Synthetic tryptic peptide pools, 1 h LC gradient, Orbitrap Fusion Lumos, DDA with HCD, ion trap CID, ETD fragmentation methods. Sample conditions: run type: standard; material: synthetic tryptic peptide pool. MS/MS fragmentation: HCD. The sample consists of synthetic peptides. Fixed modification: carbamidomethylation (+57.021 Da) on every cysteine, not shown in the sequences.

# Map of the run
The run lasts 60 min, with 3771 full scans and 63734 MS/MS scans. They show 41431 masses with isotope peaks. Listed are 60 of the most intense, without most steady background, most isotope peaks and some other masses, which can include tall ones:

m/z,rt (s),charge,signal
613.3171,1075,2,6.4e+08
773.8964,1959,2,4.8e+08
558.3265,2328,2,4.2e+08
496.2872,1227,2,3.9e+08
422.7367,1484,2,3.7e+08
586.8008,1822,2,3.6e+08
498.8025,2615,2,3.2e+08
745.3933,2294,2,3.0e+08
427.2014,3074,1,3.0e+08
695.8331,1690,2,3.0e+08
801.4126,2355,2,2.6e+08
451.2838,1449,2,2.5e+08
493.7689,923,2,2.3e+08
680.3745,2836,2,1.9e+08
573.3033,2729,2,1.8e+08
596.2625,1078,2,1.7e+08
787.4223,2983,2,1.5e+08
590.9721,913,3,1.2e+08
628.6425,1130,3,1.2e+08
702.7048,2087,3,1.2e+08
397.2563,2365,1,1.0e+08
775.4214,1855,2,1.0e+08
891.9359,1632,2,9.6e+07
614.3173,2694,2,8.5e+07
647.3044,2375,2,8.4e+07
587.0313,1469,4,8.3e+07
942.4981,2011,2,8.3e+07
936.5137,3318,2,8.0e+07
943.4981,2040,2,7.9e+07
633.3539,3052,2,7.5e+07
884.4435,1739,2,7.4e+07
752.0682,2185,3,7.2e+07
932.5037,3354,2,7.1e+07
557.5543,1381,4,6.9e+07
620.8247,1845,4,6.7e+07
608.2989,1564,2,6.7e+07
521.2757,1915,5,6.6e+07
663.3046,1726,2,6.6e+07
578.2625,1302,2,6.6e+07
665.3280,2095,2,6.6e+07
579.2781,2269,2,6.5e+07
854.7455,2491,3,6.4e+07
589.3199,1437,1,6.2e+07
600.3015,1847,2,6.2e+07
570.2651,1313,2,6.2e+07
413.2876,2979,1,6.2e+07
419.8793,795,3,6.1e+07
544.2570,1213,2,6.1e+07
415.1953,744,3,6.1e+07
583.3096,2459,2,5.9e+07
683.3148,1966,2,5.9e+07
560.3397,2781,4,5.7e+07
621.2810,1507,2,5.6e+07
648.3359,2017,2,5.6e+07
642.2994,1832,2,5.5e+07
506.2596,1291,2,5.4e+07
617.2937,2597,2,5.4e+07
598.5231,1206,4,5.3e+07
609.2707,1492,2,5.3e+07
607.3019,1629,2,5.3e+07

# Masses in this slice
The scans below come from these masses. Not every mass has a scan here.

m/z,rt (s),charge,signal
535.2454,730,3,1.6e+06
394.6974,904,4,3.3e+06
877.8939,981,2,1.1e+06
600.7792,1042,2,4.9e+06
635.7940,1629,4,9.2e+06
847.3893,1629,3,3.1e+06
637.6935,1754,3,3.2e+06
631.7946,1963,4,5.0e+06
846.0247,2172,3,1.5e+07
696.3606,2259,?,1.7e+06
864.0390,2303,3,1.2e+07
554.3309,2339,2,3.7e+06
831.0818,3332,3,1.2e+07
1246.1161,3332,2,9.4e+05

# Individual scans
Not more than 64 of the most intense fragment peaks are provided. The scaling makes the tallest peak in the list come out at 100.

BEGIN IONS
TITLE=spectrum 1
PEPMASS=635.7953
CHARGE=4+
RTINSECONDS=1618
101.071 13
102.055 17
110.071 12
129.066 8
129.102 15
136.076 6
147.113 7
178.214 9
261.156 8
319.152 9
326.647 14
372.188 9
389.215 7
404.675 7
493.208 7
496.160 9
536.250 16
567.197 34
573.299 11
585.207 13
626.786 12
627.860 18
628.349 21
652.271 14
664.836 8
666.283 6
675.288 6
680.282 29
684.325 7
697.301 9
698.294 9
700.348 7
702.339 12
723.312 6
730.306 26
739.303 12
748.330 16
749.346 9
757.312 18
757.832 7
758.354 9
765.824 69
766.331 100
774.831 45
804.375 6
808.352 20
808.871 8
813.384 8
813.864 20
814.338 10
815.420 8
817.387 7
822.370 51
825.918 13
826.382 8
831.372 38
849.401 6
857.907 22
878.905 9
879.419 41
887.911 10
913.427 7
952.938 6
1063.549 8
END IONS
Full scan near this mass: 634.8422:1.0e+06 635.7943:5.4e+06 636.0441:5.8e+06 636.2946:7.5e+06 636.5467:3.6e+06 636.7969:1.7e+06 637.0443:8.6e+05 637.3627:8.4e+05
Match: ECSHALQAEDAHQALLETM(ox)QNK
Certainty: near certain
Annotated peaks: 766.33: y6 | 765.82: b14-18^2+ | 774.83: b14^2+ | 879.42: y7 | 831.37: b15^2+ | 567.20: b5-18 | 680.28: b6-18 | 730.31: b13-18^2+ | 857.91: y15^2+ | 813.86: y14-17^2+ | 808.35: b7-18 | 102.06: a1 | 536.25: y4 | 748.33: y6-18 | 129.10: y1-18 | 101.07: Imm-Q | 585.21: b5 | 825.92: y15-64^2+ | 702.34: y6-64 | 739.30: b13^2+ | 110.07: Imm-H | 573.30: y5-64 | 887.91: b16^2+ | 749.35: y13-17^2+ | 698.29: b6 | 878.91: b16-18^2+ | 496.16: b4-18 | 372.19: y3-17 | 319.15: y5^2+ | 1063.55: y9 | 813.38: y14-18^2+ | 815.42: y7-64 | 664.84: y11^2+ | 261.16: y2 | 700.35: y12^2+ | 913.43: y16-17^2+ | 404.68: b7-18^2+ | 147.11: y1 | 493.21: b13^3+ | 389.22: y3 | 675.29: b12^2+ | 849.40: y15-17^2+ | 666.28: b12-18^2+ | 804.38: y21^3+

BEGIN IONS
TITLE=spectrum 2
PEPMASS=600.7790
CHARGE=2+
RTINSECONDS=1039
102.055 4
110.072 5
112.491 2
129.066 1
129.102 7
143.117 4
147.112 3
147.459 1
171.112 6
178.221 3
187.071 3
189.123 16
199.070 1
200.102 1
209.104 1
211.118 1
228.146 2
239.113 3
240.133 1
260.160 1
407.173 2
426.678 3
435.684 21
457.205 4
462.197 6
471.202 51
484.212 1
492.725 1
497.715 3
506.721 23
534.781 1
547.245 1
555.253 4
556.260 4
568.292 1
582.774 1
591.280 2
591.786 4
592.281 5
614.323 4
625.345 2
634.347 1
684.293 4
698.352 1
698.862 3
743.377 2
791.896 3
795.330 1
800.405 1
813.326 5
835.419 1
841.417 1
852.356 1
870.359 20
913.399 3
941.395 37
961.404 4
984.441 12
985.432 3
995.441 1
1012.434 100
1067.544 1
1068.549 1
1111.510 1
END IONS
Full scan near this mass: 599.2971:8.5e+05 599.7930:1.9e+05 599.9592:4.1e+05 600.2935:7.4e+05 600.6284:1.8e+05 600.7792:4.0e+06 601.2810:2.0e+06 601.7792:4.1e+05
Match: ARPDDEEGAAVA
Certainty: near certain
Annotated peaks: 1012.43: b10 | 471.20: b9^2+ | 941.40: b9 | 506.72: b10^2+ | 435.68: b8^2+ | 870.36: b8 | 189.12: y2 | 984.44: a10 | 171.11: y2-18 | 462.20: b9-18^2+ | 102.06: Imm-E | 556.26: b11^2+ | 555.25: b5 | 684.29: b6 | 985.43: a10 isotope | 913.40: a9 | 187.07: int. EG | 426.68: b8-18^2+ | 497.72: b10-18^2+ | 228.15: b2 | 407.17: b7^2+ | 852.36: b8-18 | 200.10: int. GAA | 211.12: b2-17 | 260.16: y3 | 484.21: int. RPDD | 1111.51: b11 | 129.07: int. GA | 795.33: b7-18 | 547.25: b11-18^2+

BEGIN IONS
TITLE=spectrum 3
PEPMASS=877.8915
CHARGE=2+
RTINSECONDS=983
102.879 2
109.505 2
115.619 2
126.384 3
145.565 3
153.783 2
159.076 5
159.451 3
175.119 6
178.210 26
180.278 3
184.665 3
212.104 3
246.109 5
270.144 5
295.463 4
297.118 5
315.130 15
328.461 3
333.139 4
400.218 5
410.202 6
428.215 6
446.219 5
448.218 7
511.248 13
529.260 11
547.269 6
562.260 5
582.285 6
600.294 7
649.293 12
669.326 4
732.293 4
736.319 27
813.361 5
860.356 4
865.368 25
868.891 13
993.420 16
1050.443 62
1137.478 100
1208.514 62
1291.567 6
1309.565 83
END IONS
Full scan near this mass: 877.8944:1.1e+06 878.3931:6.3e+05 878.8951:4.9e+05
Match: SASSLTASGQESSNGTDR
Certainty: near certain
Annotated peaks: 1137.48: y11 | 1309.57: y13 | 1050.44: y10 | 1208.51: y12 | 736.32: y7 | 865.37: y8 | 993.42: y9 | 315.13: b4-18 | 868.89: precursor-18^2+ | 649.29: y6 | 529.26: b6-18 | 448.22: y4 | 600.29: b7-18 | 547.27: b6 | 1291.57: y13-18 | 175.12: y1 | 428.22: b5-18 | 159.08: b2 | 562.26: y5 | 246.11: b3 | 446.22: b5 | 333.14: b4

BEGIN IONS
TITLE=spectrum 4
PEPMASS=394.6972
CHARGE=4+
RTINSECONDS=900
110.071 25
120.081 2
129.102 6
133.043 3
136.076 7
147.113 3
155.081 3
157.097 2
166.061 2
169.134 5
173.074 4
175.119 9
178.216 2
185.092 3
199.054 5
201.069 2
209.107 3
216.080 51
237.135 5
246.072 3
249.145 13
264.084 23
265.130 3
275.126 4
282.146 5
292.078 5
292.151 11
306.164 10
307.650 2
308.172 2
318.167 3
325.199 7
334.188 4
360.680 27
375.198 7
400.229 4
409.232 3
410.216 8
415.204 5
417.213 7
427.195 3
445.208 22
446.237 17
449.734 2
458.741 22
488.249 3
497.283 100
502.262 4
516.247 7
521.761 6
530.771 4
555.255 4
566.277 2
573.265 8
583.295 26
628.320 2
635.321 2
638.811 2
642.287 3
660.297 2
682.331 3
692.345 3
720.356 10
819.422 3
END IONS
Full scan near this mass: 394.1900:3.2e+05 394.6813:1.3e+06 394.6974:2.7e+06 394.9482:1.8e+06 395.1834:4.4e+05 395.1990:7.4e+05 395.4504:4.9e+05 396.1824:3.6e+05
Match: PPSYAGSPVHHAAER
Certainty: near certain
Annotated peaks: 360.68: y6^2+ | 583.30: y5 | 110.07: Imm-H | 458.74: y8^2+ | 445.21: b4 | 446.24: y4 | 292.15: y5^2+ | 720.36: y6 | 306.16: y8^3+ | 175.12: y1 | 573.27: b6 | 410.22: y7^2+ | 516.25: b5 | 375.20: y3 | 417.21: a4 | 136.08: Imm-Y | 521.76: y10-18^2+ | 282.15: b3 | 237.14: int. VH | 502.26: y9^2+ | 275.13: int. HH | 530.77: y10^2+ | 555.26: b6-18 | 334.19: int. PVH | 488.25: a5 | 185.09: int. PS | 427.20: b4-18 | 209.11: int. HA | 819.42: y7 | 682.33: y13-18^2+ | 642.29: b7-18 | 660.30: b7 | 157.10: int. PS-28 | 638.81: y12-18^2+ | 449.73: y8-18^2+

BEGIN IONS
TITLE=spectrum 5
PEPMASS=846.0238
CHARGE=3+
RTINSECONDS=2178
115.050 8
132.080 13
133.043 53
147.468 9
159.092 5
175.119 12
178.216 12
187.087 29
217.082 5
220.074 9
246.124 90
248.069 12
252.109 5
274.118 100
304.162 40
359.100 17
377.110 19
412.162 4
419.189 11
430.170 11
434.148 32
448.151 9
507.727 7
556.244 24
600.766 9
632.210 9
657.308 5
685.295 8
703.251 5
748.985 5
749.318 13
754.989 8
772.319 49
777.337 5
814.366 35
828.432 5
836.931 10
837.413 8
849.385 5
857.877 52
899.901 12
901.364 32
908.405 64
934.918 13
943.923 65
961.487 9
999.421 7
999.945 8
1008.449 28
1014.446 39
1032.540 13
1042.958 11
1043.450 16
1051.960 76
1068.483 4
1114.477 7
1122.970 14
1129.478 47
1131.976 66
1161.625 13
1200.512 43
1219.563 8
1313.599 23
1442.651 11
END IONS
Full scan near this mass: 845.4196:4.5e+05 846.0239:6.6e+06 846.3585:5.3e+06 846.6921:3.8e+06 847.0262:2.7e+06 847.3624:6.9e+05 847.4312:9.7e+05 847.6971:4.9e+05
Match: SWCSEATSGQELADLESEHDER
Certainty: near certain
Annotated peaks: 274.12: b2 | 246.12: a2 | 1051.96: y19^2+ | 1131.98: y20^2+ | 943.92: y17^2+ | 908.41: y16^2+ | 133.04: Imm-C(cam) | 857.88: y15^2+ | 772.32: y6 | 1129.48: y9 | 1200.51: y10 | 304.16: y2 | 1014.45: y8 | 814.37: y14^2+ | 901.36: y7 | 434.15: b3 | 1008.45: y18^2+ | 556.24: y4 | 1313.60: y11 | 377.11: int. CSE | 359.10: int. CSE-18 | 1043.45: y19-17^2+ | 1122.97: y20-18^2+ | 934.92: y17-18^2+ | 248.07: int. CS | 175.12: y1 | 899.90: y16-17^2+ | 1042.96: y19-18^2+ | 1442.65: y12 | 419.19: y3 | 448.15: int. CSEA | 600.77: y10^2+ | 220.07: int. CS-28 | 632.21: b5-18 | 999.95: y18-17^2+ | 685.30: y5 | 754.99: y20^3+ | 507.73: y8^2+ | 217.08: int. SE | 657.31: y11^2+ | 777.34: y13-17^2+ | 703.25: b6-18 | 159.09: Imm-W

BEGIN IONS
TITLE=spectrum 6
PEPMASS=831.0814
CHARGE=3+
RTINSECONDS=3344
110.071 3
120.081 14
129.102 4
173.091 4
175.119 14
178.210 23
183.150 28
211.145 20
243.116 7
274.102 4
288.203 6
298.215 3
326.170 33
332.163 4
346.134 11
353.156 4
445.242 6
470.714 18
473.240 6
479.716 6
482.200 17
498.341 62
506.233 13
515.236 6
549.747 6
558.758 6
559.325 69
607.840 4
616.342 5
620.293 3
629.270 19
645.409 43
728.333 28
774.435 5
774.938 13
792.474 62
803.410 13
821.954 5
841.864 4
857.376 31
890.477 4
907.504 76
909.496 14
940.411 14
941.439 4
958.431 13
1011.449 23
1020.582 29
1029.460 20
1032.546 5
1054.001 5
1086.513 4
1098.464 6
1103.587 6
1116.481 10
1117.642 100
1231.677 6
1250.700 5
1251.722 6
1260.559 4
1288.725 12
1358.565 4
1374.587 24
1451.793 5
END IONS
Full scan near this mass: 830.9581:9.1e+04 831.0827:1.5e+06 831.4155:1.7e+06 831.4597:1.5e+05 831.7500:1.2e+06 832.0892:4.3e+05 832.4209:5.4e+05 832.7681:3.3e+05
Match: NTHEFVETASSGNPLDFFPILR
Certainty: near certain
Annotated peaks: 1117.64: y9 | 907.50: y7 | 559.33: y9^2+ | 498.34: y4 | 792.47: y6 | 645.41: y5 | 326.17: int. PLD | 857.38: b7 | 1020.58: y8 | 183.15: int. PL-28 | 728.33: b6 | 1374.59: b13 | 1011.45: b9-18 | 1029.46: b9 | 211.15: int. PL | 629.27: b5 | 470.71: b8-18^2+ | 482.20: b4 | 175.12: y1 | 940.41: b8-18 | 120.08: Imm-F | 506.23: b9-18^2+ | 958.43: b8 | 1288.73: y11 | 346.13: int. SSGN | 1116.48: b10 | 558.76: b10^2+ | 473.24: int. PLDF | 479.72: b8^2+ | 515.24: b9^2+ | 445.24: y7-18^2+ | 549.75: b10-18^2+ | 288.20: y2 | 1231.68: y10 | 1098.46: b10-18 | 616.34: y10^2+ | 841.86: b16-17^2+ | 607.84: y10-17^2+ | 1260.56: b12 | 173.09: int. TA | 890.48: y7-17 | 353.16: b3 | 110.07: Imm-H

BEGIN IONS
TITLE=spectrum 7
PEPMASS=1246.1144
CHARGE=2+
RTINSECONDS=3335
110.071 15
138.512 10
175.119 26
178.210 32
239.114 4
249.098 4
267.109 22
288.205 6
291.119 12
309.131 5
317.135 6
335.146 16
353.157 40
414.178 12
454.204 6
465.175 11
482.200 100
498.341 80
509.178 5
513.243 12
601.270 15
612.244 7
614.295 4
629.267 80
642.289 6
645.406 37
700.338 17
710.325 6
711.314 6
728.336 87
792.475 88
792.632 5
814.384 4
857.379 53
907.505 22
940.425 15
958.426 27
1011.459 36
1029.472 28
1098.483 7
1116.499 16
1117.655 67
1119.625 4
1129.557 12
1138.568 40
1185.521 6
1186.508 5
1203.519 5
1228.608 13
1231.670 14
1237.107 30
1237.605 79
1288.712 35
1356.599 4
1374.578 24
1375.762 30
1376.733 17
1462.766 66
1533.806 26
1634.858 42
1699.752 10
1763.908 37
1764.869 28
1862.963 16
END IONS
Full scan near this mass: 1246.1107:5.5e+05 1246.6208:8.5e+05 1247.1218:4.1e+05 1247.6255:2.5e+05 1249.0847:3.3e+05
Same neutral mass as scan 6, at another charge and at about the same time. Recurring here: that scan's y2, y4, y5, y6, y7, y9, y10 and y11.
Match: NTHEFVETASSGNPLDFFPILR
Certainty: near certain
Annotated peaks: 482.20: b4 | 792.48: y6 | 728.34: b6 | 498.34: y4 | 629.27: b5 | 1237.61: precursor-17^2+ | 1117.66: y9 | 1462.77: y13 | 857.38: b7 | 1634.86: y15 | 1138.57: y20^2+ | 353.16: b3 | 1763.91: y16 | 645.41: y5 | 1011.46: b9-18 | 1288.71: y11 | 1237.11: precursor-18^2+ | 1029.47: b9 | 958.43: b8 | 1533.81: y14 | 175.12: y1 | 1374.58: b13 | 267.11: int. HE | 907.51: y7 | 700.34: a6 | 1116.50: b10 | 1862.96: y17 | 335.15: b3-18 | 110.07: Imm-H | 601.27: a5 | 940.43: b8-18 | 1231.67: y10 | 414.18: int. HEF | 1129.56: y20-18^2+ | 513.24: int. HEFV | 465.18: b4-17 | 1699.75: b16 | 612.24: b5-17 | 1098.48: b10-18 | 454.20: a4 | 288.21: y2 | 1185.52: b11-18 | 710.33: b6-18 | 711.31: b6-17 | 1186.51: b11-17 | 1203.52: b11 | 1356.60: b13-18 | 239.11: int. TH | 249.10: int. HE-18

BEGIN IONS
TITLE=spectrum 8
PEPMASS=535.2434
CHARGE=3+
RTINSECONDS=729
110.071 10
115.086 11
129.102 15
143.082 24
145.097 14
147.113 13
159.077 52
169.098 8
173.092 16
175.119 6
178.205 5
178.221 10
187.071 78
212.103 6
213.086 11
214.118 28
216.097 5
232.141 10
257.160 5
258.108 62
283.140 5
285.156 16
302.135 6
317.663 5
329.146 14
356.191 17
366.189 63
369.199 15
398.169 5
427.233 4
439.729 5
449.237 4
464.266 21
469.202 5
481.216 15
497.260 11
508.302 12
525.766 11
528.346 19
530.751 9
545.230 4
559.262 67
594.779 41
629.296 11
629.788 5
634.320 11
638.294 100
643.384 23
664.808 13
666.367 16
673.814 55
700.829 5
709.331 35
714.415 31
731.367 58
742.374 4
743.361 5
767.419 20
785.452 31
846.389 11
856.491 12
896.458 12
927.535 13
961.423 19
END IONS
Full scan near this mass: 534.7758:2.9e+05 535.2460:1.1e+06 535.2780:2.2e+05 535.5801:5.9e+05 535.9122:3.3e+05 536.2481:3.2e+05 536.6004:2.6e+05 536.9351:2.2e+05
Match: DAAASAGVDDPHQHGR
Certainty: near certain
Annotated peaks: 638.29: y12^2+ | 187.07: b2 | 559.26: y10^2+ | 366.19: y6^2+ | 258.11: b3 | 731.37: y6 | 673.81: y13^2+ | 159.08: a2 | 594.78: y11^2+ | 709.33: y14^2+ | 214.12: int. AAA | 143.08: int. AA | 961.42: y8 | 481.22: y8^2+ | 369.20: y3 | 329.15: b4 | 664.81: y13-18^2+ | 497.26: y4 | 213.09: int. DP | 846.39: y7 | 634.32: y5 | 629.30: y12-18^2+ | 115.09: int. AA-28 | 232.14: y2 | 110.07: Imm-H | 530.75: y9^2+ | 175.12: y1 | 317.66: y5^2+ | 216.10: int. SAG | 398.17: b5-18 | 469.20: b6-18 | 629.79: y12-17^2+ | 545.23: b12-18^2+

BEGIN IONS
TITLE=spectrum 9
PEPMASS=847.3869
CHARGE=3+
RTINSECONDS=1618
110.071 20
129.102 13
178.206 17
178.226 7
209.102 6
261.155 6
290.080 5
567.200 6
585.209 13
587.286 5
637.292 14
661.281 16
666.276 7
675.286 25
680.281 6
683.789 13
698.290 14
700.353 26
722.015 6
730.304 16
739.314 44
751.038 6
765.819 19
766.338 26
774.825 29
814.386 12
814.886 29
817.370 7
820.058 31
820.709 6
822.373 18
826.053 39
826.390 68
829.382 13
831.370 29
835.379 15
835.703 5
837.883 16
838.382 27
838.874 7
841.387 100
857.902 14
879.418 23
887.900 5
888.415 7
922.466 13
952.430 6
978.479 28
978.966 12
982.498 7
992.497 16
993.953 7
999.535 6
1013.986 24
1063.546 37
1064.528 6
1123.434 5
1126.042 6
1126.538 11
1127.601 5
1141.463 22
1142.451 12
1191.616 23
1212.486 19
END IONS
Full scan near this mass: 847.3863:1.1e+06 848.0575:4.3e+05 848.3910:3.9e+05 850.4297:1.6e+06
The same neutral mass as scan 1, at another charge and at about the same time. Shared peaks include scan 1's b15^2+, b16^2+, y2, y6, y7, y9, y12^2+ and y15^2+.
Match: ECSHALQAEDAHQALLETM(ox)QNK
Certainty: near certain
Annotated peaks: 841.39: precursor-18^3+ | 826.39: precursor-64^3+ isotope | 739.31: b13^2+ | 826.05: precursor-64^3+ | 1063.55: y9 | 774.83: b14^2+ | 831.37: b15^2+ | 978.48: y17^2+ | 700.35: y12^2+ | 766.34: y6 | 675.29: b12^2+ | 1013.99: y18^2+ | 1191.62: y10 | 879.42: y7 | 1141.46: b10 | 110.07: Imm-H | 1212.49: b11 | 765.82: b14-18^2+ | 822.37: y14^2+ | 992.50: y8 | 730.30: b13-18^2+ | 698.29: b6 | 637.29: y5 | 857.90: y15^2+ | 585.21: b5 | 129.10: y1-18 | 978.97: y17^2+ isotope | 1142.45: b10 isotope | 1126.54: y20^2+ isotope | 666.28: b12-18^2+ | 888.42: b16^2+ isotope | 993.95: b18-18^2+ | 680.28: b6-18 | 1126.04: y20^2+ | 751.04: y20^3+ | 567.20: b5-18 | 722.02: y19^3+ | 952.43: b17^2+ | 261.16: y2 | 209.10: int. HA | 999.54: y9-64 | 290.08: b2 | 587.29: y10-18^2+ | 1127.60: y10-64 | 1123.43: b10-18 | 887.90: b16^2+

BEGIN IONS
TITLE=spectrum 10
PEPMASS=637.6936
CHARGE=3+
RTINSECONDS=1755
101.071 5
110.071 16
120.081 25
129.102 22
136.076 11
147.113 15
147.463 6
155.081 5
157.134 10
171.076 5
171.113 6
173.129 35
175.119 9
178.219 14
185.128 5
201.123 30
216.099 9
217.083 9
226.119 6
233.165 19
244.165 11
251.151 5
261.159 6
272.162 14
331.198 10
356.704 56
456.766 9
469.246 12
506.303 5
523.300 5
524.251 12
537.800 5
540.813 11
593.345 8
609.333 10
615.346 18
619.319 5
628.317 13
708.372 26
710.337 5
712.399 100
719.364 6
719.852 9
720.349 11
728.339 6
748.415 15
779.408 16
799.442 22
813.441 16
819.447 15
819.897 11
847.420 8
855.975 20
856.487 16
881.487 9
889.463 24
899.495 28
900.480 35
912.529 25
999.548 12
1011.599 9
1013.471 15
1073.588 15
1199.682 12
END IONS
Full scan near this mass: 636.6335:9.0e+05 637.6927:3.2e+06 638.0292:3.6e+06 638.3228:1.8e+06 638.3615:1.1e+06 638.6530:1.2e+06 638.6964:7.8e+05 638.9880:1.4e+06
Match: ISIQRVSQVSTPGAGVSPK
Certainty: near certain
Annotated peaks: 712.40: y8 | 356.70: y8^2+ | 900.48: y10 | 173.13: a2 | 201.12: b2 | 899.50: y18^2+ | 912.53: b8 | 129.10: y1-18 | 799.44: y16^2+ | 855.98: y17^2+ | 615.35: y7 | 856.49: y17^2+ isotope | 813.44: y9 | 147.11: y1 | 469.25: int. PGAGVS | 1199.68: b11 | 999.55: y11 | 244.17: y2 | 540.81: b10-18^2+ | 331.20: y3 | 216.10: int. SQ | 456.77: b8^2+ | 1011.60: b9 | 226.12: int. PGA | 506.30: b9^2+ | 155.08: int. PG | 101.07: Imm-Q

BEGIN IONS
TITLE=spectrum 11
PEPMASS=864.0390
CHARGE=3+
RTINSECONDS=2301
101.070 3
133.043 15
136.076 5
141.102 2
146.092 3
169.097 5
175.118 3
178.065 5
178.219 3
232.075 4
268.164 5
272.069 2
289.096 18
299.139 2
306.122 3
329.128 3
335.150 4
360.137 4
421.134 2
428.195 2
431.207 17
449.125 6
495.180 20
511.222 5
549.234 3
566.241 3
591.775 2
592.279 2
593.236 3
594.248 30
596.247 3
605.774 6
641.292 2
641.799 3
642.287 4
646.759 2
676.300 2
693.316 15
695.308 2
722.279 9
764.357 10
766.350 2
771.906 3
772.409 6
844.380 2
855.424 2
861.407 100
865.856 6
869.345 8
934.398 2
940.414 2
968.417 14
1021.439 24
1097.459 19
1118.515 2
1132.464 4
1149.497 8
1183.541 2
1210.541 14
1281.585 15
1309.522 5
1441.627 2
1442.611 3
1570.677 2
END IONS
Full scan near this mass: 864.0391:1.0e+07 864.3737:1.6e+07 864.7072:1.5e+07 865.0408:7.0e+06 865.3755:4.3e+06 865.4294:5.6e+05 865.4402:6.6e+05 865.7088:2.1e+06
Match: YYEHEFVELACQCPAVVCCR
Certainty: near certain
Annotated peaks: 861.41: y7 | 594.25: y4 | 1021.44: y8 | 495.18: y3 | 1097.46: b8 | 289.10: int. CQ | 431.21: y7^2+ | 1281.59: b10 | 693.32: y5 | 133.04: Imm-C(cam) | 968.42: b7 | 1210.54: b9 | 764.36: y6 | 722.28: b5 | 869.35: b6 | 1149.50: y9 | 605.77: b9^2+ | 449.13: int. CQC | 136.08: Imm-Y | 511.22: y8^2+ | 169.10: int. PA | 1309.52: y10 | 268.16: int. PAV | 232.08: int. AC | 360.14: int. ACQ | 335.15: y2 | 549.23: b8^2+ | 329.13: int. CPA | 593.24: b4 | 175.12: y1 | 101.07: Imm-Q | 641.80: b10^2+ isotope | 141.10: int. PA-28 | 428.20: int. CPAV | 844.38: y7-17 | 641.29: b10^2+ | 299.14: a2 | 646.76: y10-17^2+ | 940.41: a7

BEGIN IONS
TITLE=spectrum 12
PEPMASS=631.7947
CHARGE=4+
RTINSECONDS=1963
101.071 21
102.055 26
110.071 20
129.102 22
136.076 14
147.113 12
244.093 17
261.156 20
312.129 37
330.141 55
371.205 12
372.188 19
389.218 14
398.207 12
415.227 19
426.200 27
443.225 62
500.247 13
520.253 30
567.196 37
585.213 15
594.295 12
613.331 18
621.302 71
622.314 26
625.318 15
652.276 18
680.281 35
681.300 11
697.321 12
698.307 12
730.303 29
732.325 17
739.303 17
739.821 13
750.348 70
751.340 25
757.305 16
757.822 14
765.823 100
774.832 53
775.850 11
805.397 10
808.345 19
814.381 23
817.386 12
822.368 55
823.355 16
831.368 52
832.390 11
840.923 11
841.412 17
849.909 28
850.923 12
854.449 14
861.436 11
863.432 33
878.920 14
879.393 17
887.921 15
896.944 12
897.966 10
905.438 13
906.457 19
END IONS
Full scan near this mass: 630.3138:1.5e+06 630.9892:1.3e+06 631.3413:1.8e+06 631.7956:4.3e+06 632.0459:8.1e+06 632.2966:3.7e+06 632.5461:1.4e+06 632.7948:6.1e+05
Compared with scan 9, the neutral mass is about 15.99 Da lighter. The peaks in common include that scan's b5, b13^2+, b14^2+, b15^2+, b16^2+ and y2. Shifted by that mass, divided by the ion's charge: that scan's y5 to 621.30, y6 to 750.35, y7 to 863.43, y14^2+ to 814.38, y15^2+ to 849.91.
Match: ECSHALQAEDAHQALLETMQNK
Certainty: near certain
Annotated peaks: 765.82: b14-18^2+ | 621.30: y5 | 750.35: y6 | 822.37: b15-18^2+ | 774.83: b14^2+ | 831.37: b15^2+ | 567.20: b5-18 | 680.28: b6-18 | 863.43: y7 | 520.25: y4 | 730.30: b13-18^2+ | 849.91: y15^2+ | 102.06: a1 | 622.31: y5 isotope | 751.34: y6 isotope | 814.38: y14^2+ | 129.10: y1-18 | 101.07: Imm-Q | 261.16: y2 | 110.07: Imm-H | 808.35: b7-18 | 372.19: y3-17 | 879.39: b8-18 | 732.33: y6-18 | 841.41: y15-17^2+ | 739.30: b13^2+ | 887.92: b16^2+ | 585.21: b5 | 389.22: y3 | 878.92: b16-18^2+ | 905.44: y16-17^2+ | 500.25: y13^3+ | 147.11: y1 | 371.21: y3-18 | 698.31: b6 | 840.92: y15-18^2+ | 805.40: y14-18^2+

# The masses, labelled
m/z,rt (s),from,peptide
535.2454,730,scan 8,DAAASAGVDDPHQHGR
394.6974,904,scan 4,PPSYAGSPVHHAAER
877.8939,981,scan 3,SASSLTASGQESSNGTDR
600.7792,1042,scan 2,ARPDDEEGAAVA
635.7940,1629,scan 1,ECSHALQAEDAHQALLETM(ox)QNK
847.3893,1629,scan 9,ECSHALQAEDAHQALLETM(ox)QNK
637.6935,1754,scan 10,ISIQRVSQVSTPGAGVSPK
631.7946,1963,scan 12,ECSHALQAEDAHQALLETMQNK
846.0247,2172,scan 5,SWCSEATSGQELADLESEHDER
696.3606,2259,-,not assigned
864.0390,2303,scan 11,YYEHEFVELACQCPAVVCCR
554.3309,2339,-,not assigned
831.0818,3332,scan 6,NTHEFVETASSGNPLDFFPILR
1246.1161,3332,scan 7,NTHEFVETASSGNPLDFFPILR